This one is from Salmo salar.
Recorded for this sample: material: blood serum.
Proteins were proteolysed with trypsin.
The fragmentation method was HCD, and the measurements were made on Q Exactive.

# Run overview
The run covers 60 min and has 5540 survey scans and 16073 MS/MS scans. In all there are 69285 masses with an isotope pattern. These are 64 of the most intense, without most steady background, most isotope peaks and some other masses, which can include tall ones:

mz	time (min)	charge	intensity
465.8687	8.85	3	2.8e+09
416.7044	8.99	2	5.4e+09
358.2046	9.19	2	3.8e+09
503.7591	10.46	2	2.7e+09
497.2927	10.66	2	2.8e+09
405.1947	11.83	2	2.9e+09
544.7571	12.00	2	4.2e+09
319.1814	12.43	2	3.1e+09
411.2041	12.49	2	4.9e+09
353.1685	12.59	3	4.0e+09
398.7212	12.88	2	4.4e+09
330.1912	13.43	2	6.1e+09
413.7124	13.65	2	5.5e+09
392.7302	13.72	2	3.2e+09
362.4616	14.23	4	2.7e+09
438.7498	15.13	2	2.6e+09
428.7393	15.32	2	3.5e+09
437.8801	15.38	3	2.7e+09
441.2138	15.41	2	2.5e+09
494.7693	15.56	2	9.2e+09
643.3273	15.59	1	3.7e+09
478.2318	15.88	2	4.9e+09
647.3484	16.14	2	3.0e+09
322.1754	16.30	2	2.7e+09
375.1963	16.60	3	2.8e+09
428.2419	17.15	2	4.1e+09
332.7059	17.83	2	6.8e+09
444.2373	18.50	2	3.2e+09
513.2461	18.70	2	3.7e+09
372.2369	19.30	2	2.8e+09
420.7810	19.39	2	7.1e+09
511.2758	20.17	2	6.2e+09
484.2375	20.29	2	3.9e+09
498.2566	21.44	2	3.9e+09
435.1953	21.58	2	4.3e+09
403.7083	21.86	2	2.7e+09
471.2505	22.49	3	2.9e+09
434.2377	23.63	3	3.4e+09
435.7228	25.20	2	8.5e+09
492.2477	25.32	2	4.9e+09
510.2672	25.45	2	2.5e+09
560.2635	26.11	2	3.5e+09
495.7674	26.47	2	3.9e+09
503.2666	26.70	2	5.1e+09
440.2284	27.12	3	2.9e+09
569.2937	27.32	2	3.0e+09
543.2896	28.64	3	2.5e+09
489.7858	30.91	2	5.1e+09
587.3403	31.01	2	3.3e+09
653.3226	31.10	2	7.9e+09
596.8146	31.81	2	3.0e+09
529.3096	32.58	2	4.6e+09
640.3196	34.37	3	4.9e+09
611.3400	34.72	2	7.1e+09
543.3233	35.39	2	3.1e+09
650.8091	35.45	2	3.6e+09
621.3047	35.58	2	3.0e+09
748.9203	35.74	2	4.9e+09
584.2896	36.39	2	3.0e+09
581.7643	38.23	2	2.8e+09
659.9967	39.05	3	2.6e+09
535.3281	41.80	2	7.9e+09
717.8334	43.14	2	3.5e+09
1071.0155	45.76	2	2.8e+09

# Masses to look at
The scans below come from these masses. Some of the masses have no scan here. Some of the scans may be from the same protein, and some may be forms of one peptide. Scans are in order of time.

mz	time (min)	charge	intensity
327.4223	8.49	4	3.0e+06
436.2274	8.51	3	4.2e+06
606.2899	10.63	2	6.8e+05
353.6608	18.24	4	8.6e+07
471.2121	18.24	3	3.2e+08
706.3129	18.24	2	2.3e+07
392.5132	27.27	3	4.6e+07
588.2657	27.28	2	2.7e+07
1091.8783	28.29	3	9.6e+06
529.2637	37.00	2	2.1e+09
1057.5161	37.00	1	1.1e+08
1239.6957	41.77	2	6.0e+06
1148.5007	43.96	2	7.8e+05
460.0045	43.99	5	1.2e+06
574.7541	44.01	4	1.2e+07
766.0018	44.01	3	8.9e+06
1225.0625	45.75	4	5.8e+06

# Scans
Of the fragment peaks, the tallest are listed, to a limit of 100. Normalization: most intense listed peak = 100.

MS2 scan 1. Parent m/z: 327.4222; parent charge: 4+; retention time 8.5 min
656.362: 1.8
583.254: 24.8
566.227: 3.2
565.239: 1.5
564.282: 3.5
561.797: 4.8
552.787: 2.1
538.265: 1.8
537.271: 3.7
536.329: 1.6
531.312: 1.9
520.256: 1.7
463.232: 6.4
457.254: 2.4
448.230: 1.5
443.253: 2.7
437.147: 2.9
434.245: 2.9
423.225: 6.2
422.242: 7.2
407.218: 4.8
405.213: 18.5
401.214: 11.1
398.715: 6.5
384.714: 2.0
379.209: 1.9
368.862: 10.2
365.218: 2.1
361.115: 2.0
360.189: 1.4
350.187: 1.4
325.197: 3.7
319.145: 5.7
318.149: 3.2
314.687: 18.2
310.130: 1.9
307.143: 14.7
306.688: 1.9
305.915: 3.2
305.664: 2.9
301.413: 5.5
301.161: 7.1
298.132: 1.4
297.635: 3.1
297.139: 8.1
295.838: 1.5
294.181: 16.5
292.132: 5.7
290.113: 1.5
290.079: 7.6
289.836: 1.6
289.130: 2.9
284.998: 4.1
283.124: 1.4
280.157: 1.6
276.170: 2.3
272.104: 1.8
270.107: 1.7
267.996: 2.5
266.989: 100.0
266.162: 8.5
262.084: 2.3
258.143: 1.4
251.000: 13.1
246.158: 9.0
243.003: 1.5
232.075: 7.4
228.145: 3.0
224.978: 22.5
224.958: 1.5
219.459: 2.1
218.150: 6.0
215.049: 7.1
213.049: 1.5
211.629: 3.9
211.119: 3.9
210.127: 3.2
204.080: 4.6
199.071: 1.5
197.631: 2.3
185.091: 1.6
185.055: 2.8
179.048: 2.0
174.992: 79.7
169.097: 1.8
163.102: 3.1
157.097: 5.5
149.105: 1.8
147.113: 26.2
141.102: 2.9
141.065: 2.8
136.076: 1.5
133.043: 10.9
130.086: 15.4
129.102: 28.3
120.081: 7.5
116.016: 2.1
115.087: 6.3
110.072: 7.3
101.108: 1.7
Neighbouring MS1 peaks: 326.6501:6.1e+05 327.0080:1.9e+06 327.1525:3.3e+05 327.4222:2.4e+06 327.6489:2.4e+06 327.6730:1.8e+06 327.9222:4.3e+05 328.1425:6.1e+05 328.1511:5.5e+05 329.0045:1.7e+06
Sequences that fit:
* SPARPPHTGVC[Carbamidomethyl]K - 90%
Source protein: Cysteine-rich motor neuron 1 protein (LOC106613828, A0A1S3T5U8)
Assignments: 101.108 -> immonium K | 110.072 -> immonium H | 129.102 -> y1-H2O | 130.086 -> y1-NH3 | 133.043 -> immonium C(cam) | 147.113 -> y1 | 157.097 -> a2 | 185.091 -> b2 | 290.113 -> y2-NH3 | 301.161 -> b9^3+ | 305.664 -> y11^4+ | 305.915 -> y11^4+ 13C | 307.143 -> y2 | 407.218 -> y11^3+ | 448.230 -> y8^2+ | 463.232 -> y4 | 552.787 -> y10-H2O^2+ | 561.797 -> y10^2+ | 564.282 -> y5

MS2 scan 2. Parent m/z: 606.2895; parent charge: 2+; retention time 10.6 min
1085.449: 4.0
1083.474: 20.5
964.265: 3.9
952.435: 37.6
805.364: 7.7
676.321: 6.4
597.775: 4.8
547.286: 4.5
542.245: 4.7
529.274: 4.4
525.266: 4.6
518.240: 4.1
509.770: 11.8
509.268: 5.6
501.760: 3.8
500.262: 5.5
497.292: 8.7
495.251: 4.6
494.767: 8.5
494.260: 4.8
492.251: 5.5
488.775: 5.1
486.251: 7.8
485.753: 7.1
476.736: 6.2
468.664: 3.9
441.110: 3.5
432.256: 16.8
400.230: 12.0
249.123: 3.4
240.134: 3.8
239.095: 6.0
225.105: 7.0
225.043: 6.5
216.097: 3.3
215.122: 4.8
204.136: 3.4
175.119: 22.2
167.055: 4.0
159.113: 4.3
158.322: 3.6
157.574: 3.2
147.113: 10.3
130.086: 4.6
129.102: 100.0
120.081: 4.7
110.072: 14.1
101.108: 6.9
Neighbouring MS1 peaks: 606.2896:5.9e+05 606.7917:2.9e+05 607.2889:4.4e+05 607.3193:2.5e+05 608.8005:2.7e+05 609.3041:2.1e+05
Sequences that fit:
* KMFEEDKER - 99%
Source protein: Glucose-6-phosphate isomerase (LOC106587569, A0A1S3PV75)
Assignments: 101.108 -> a1 | 120.081 -> immonium F | 175.119 -> y1 | 432.256 -> y3 | 518.240 -> b4-H2O | 529.274 -> y4-H2O | 542.245 -> y8^2+ | 547.286 -> y4 | 597.775 -> p-NH3^2+ | 676.321 -> y5 | 805.364 -> y6 | 952.435 -> y7 | 1083.474 -> y8

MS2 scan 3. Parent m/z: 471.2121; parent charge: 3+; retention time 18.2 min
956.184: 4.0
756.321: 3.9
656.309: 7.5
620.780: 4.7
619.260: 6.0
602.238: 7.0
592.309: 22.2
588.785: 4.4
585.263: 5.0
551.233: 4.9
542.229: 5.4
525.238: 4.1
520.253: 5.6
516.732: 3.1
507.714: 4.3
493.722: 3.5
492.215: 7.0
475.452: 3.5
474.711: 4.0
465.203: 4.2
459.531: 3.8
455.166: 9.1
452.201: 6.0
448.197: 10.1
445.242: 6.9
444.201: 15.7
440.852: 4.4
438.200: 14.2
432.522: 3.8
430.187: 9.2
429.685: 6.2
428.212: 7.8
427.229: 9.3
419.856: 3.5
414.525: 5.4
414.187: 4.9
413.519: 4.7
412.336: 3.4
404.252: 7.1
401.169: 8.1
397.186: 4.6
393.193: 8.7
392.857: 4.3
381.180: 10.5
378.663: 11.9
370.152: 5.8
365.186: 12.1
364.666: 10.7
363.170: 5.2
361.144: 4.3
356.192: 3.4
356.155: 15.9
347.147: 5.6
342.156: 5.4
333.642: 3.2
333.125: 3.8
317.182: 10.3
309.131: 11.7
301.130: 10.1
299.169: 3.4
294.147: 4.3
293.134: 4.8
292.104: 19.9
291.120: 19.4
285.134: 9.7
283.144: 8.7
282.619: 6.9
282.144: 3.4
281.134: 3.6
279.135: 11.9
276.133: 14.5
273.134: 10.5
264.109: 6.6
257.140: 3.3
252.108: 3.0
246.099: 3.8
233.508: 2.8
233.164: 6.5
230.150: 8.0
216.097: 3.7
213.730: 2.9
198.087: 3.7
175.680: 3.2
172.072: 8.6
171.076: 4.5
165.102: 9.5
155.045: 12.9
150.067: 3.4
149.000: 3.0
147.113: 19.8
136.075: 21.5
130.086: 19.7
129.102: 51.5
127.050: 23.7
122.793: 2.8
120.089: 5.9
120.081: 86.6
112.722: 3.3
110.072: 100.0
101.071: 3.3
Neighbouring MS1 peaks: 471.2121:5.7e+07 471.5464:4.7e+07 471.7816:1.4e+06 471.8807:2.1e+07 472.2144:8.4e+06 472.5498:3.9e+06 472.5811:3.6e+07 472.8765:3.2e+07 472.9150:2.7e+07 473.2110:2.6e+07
Sequences that fit:
* GNHYFHFQSM[Oxidation]K - 99%
Source protein: Hemopexin (hpxa, A0A1S3PQV6)
Assignments: 101.071 -> immonium Q | 110.072 -> immonium H | 120.081 -> immonium F | 129.102 -> y1-H2O | 130.086 -> y1-NH3 | 136.075 -> immonium Y | 147.113 -> y1 | 155.045 -> b2-NH3 | 172.072 -> b2 | 198.087 -> int. QS-H2O | 216.097 -> int. QS | 230.150 -> y2-CH4SO | 252.108 -> int. NH | 257.140 -> int. FH-CO | 276.133 -> int. FQ | 281.134 -> a3 | 285.134 -> int. FH | 291.120 -> b3-H2O | 292.104 -> b3-NH3 | 294.147 -> y2 | 301.130 -> b5-H2O^2+ | 309.131 -> b3 | 317.182 -> y3-CH4SO | 363.170 -> y3-H2O | 365.186 -> y6-CH4SO^2+ | 370.152 -> b6-NH3^2+ | 378.663 -> b6^2+ | 381.180 -> y3 | 397.186 -> y6^2+ | 414.187 -> y9^3+ | 414.525 -> y9^3+ 13C | 445.242 -> y4-CH4SO | 448.197 -> int. HYF | 452.201 -> b7^2+ | 455.166 -> b4-NH3 | 465.203 -> p-H2O^3+ | 492.215 -> y4-NH3 | 507.714 -> b8-NH3^2+ | 551.233 -> b9-NH3^2+ | 588.785 -> y9-CH4SO^2+ | 592.309 -> y5-CH4SO | 602.238 -> b5-NH3 | 619.260 -> b5 | 620.780 -> y9^2+ | 656.309 -> y5 | 756.321 -> b6

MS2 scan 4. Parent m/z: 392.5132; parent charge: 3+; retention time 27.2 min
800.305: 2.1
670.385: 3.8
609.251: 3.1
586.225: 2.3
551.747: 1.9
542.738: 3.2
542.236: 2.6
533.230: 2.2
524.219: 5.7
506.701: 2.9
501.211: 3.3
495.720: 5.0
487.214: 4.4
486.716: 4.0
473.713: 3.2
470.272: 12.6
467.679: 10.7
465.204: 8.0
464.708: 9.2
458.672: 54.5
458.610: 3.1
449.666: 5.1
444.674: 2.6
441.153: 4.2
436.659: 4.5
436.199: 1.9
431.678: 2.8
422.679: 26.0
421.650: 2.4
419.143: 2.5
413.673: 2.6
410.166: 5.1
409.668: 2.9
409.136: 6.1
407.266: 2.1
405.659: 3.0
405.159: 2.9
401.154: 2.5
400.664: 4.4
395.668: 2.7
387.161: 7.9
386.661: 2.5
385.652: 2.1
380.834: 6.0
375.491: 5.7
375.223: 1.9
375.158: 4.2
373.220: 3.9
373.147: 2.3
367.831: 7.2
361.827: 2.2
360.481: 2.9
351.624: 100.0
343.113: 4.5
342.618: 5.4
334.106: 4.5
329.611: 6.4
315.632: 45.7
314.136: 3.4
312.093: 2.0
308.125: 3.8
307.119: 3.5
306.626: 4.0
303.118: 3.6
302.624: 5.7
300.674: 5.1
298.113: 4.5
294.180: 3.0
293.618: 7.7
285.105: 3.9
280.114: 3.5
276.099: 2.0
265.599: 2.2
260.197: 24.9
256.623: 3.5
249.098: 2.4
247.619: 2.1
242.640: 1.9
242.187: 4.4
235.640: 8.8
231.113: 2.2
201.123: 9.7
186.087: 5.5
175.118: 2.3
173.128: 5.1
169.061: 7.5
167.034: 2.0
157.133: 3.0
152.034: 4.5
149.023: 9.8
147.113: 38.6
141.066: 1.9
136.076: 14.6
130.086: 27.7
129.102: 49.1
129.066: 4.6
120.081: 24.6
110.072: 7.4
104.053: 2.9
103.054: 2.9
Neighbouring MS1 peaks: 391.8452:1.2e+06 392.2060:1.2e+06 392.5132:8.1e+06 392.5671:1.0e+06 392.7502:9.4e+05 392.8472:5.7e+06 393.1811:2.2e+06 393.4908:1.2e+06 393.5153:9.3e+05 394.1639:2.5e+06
Sequences that fit:
* GQTVYDVDLK and a calcium ion in place of two protons (+37.947 Da), position not fixed by the fragments - 90%
Source protein: Hemopexin (hpxa, A0A1S3PQV6)
Assignments: 129.102 -> y1-H2O | 130.086 -> y1-NH3 | 136.076 -> immonium Y | 147.113 -> y1 | 169.061 -> b2-NH3 | 186.087 -> b2 | 242.187 -> y2-H2O | 260.197 -> y2 | 314.136 -> y5^2+ | 375.223 -> y3 | 386.661 -> y6-H2O^2+ | 395.668 -> y6^2+ | 436.199 -> y7-H2O^2+ | 486.716 -> y8-H2O^2+ | 487.214 -> y8-NH3^2+ | 495.720 -> y8^2+ | 609.251 -> y5-H2O

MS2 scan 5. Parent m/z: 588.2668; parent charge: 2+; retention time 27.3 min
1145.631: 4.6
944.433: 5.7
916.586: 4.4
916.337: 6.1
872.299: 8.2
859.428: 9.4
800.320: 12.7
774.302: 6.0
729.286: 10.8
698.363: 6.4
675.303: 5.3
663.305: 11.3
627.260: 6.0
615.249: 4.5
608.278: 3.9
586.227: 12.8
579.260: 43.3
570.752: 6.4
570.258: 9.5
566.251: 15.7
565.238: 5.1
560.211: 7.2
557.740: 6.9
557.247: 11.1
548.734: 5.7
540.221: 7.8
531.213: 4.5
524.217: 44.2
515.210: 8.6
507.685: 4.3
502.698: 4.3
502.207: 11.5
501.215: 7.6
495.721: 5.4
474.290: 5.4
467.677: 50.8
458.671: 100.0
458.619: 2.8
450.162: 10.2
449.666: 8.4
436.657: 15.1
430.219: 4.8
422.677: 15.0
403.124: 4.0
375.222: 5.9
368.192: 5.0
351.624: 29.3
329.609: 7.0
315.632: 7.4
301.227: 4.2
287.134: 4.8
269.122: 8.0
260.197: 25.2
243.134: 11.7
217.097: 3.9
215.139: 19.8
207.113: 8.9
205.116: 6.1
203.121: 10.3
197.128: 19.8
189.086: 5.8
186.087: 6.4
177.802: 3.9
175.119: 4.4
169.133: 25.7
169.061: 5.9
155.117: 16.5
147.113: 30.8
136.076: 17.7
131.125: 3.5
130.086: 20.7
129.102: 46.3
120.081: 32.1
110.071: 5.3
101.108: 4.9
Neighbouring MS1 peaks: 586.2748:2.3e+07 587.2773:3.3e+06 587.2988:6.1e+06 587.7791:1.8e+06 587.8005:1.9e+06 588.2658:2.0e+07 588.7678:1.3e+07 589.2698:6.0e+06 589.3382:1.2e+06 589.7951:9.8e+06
The same neutral mass as scan 4, in a different charge state and at about the same time. Shared peaks include that scan's b2, y1, y2, y3 and y8^2+.
Sequences that fit:
* GQTVYDVDLK and a calcium ion in place of two protons (+37.947 Da), position not fixed by the fragments - 90%
Source protein: Hemopexin (hpxa, A0A1S3PQV6)
Assignments: 101.108 -> immonium K | 129.102 -> y1-H2O | 130.086 -> y1-NH3 | 136.076 -> immonium Y | 147.113 -> y1 | 169.061 -> b2-NH3 | 186.087 -> b2 | 260.197 -> y2 | 269.122 -> b3-H2O | 287.134 -> b3 | 368.192 -> b4-H2O | 375.222 -> y3 | 474.290 -> y4 | 495.721 -> y8^2+ | 579.260 -> p-H2O^2+ | 627.260 -> y5 | 916.337 -> b8

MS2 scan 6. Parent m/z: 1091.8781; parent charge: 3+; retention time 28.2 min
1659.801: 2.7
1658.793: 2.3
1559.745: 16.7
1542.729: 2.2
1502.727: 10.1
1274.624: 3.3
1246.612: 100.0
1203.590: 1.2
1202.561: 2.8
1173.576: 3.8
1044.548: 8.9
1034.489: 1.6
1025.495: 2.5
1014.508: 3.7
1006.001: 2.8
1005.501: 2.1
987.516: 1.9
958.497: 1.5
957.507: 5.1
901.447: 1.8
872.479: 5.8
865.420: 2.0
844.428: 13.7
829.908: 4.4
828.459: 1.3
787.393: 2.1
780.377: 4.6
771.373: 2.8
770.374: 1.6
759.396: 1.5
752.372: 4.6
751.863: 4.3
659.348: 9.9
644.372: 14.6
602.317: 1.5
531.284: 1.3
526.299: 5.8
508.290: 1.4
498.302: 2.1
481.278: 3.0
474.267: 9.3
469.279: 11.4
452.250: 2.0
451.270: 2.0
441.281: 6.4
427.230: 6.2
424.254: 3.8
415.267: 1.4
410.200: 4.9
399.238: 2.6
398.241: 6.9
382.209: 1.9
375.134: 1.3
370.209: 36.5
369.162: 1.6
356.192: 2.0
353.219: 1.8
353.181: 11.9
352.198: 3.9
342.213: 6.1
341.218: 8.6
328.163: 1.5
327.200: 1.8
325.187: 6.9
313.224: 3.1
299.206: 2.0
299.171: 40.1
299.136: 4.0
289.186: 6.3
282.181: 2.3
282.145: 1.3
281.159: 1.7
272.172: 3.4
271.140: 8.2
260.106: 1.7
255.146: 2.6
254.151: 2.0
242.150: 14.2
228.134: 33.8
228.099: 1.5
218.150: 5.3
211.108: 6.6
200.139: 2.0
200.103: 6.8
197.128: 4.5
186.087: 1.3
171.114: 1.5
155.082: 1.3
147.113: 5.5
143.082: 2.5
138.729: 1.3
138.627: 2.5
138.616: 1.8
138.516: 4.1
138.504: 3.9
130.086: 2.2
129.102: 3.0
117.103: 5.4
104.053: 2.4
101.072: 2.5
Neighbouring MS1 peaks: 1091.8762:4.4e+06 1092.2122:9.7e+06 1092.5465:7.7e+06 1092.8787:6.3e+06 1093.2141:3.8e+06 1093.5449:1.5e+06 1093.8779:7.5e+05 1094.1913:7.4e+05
Sequences that fit: unidentified

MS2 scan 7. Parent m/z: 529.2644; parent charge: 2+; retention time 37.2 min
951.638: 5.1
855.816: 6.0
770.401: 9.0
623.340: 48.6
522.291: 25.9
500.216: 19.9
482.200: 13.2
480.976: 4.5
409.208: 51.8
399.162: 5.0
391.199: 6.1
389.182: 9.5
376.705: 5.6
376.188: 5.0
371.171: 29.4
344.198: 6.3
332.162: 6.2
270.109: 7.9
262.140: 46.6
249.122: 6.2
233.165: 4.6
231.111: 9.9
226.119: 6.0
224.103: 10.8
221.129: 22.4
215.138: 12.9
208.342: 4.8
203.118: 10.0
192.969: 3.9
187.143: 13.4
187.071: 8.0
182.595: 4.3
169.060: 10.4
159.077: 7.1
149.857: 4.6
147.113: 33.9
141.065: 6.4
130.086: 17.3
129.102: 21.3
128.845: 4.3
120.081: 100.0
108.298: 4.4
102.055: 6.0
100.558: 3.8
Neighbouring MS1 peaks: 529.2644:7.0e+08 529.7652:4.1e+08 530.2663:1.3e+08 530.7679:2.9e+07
Sequences that fit:
* EGTFTLFDK - 99%
Source protein: Hemopexin (hpxa, A0A1S3PQV6)
Assignments: 102.055 -> a1 | 120.081 -> immonium F | 129.102 -> y1-H2O | 130.086 -> y1-NH3 | 147.113 -> y1 | 159.077 -> a2 | 169.060 -> b2-H2O | 187.071 -> b2 | 187.143 -> int. TL-CO | 215.138 -> int. TL | 221.129 -> int. TF-CO | 231.111 -> int. TF-H2O | 249.122 -> int. TF | 262.140 -> y2 | 270.109 -> b3-H2O | 376.188 -> int. LFD | 376.705 -> y6-H2O^2+ | 391.199 -> y3-H2O | 409.208 -> y3 | 522.291 -> y4 | 623.340 -> y5 | 770.401 -> y6

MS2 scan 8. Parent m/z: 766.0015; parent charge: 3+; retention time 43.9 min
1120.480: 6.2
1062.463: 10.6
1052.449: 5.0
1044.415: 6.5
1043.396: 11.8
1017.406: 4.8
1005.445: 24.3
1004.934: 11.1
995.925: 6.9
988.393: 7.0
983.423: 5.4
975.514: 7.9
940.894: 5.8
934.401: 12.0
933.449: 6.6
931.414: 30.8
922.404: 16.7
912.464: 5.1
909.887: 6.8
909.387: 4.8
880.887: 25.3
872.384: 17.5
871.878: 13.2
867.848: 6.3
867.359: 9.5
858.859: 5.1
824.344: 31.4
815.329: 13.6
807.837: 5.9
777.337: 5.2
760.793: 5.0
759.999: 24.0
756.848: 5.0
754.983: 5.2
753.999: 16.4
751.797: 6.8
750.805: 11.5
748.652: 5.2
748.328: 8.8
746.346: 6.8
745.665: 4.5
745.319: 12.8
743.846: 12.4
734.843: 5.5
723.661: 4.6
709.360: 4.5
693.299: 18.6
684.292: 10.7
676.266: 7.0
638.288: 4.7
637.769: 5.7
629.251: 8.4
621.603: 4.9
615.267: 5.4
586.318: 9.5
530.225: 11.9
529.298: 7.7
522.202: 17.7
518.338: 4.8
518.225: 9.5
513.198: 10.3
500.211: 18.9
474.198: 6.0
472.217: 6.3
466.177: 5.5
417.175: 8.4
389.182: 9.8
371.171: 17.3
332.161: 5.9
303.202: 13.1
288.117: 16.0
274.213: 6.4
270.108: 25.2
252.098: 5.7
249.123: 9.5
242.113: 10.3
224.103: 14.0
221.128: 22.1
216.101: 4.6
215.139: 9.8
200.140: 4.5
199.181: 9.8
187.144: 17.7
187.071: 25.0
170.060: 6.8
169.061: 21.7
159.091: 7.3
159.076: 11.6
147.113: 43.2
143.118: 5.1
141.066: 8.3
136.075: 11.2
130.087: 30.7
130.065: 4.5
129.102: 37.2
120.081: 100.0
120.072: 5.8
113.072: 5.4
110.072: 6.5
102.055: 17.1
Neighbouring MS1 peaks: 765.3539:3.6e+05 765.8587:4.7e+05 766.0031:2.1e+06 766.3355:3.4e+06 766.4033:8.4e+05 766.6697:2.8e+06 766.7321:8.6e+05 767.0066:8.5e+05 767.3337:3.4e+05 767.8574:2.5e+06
Sequences that fit:
* EGTFTLFDKVDAGMC[Carbamidomethyl]GPEGVK, carrying a calcium ion in place of two protons (+37.947 Da) at an undetermined site - 90%
Source protein: Hemopexin (hpxa, A0A1S3PQV6)
Assignments: 102.055 -> a1 | 120.081 -> immonium F | 129.102 -> y1-H2O | 130.087 -> y1-NH3 | 147.113 -> y1 | 159.076 -> a2 | 169.061 -> b2-H2O | 187.071 -> b2 | 187.144 -> int. TL-CO | 215.139 -> int. TL | 221.128 -> int. TF-CO | 249.123 -> int. TF | 270.108 -> b3-H2O | 288.117 -> b3 | 303.202 -> y3 | 417.175 -> b4-H2O | 518.225 -> b5-H2O | 529.298 -> y5 | 586.318 -> y6 | 629.251 -> y12^2+ | 637.769 -> b11-NH3^2+ | 684.292 -> y13-H2O^2+ | 693.299 -> y13^2+ | 746.346 -> y7 | 750.805 -> y14^2+ | 759.999 -> p-H2O^3+ | 815.329 -> y15-H2O^2+ | 824.344 -> y15^2+ | 871.878 -> y16-H2O^2+ | 872.384 -> y16-NH3^2+ | 880.887 -> y16^2+ | 922.404 -> y17-H2O^2+ | 931.414 -> y17^2+ | 934.401 -> y9 | 988.393 -> b18-H2O^2+ | 995.925 -> y18-H2O^2+ | 1004.934 -> y18^2+ | 1005.445 -> y10 | 1017.406 -> b19-NH3^2+

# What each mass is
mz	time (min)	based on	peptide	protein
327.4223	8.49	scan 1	SPARPPHTGVC[Carbamidomethyl]K	Cysteine-rich motor neuron 1 protein (A0A1S3T5U8)
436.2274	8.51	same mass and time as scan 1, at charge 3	SPARPPHTGVC[Carbamidomethyl]K	Cysteine-rich motor neuron 1 protein (A0A1S3T5U8)
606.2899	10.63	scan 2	KMFEEDKER	Glucose-6-phosphate isomerase (A0A1S3PV75)
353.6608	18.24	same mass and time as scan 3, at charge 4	GNHYFHFQSM[Oxidation]K	hpxa
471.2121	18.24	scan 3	GNHYFHFQSM[Oxidation]K	hpxa
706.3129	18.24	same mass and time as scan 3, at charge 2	GNHYFHFQSM[Oxidation]K	hpxa
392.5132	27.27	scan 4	GQTVYDVDLK with a calcium ion in place of two protons (+37.947 Da) (unlocalised)	hpxa
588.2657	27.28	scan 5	GQTVYDVDLK + a calcium ion in place of two protons (+37.947 Da) (site open)	hpxa
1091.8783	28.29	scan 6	unassigned	-
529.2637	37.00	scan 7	EGTFTLFDK	hpxa
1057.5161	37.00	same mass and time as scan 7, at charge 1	EGTFTLFDK	hpxa
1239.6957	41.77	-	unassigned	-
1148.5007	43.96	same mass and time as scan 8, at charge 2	EGTFTLFDKVDAGMC[Carbamidomethyl]GPEGVK plus a calcium ion in place of two protons (+37.947 Da), site not determined	hpxa
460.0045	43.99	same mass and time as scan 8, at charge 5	EGTFTLFDKVDAGMC[Carbamidomethyl]GPEGVK with a calcium ion in place of two protons (+37.947 Da) (unlocalised)	hpxa
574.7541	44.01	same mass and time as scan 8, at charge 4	EGTFTLFDKVDAGMC[Carbamidomethyl]GPEGVK and a calcium ion in place of two protons (+37.947 Da), position not fixed by the fragments	hpxa
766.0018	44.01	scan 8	EGTFTLFDKVDAGMC[Carbamidomethyl]GPEGVK and a calcium ion in place of two protons (+37.947 Da), position not fixed by the fragments	hpxa
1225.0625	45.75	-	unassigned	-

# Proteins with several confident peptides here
- Scans 3, 4, 5, 7 and 8: 4 peptides of Hemopexin (hpxa, A0A1S3PQV6). These scans cover residues 373-382, 391-411 and 415-425 of its 448 residues.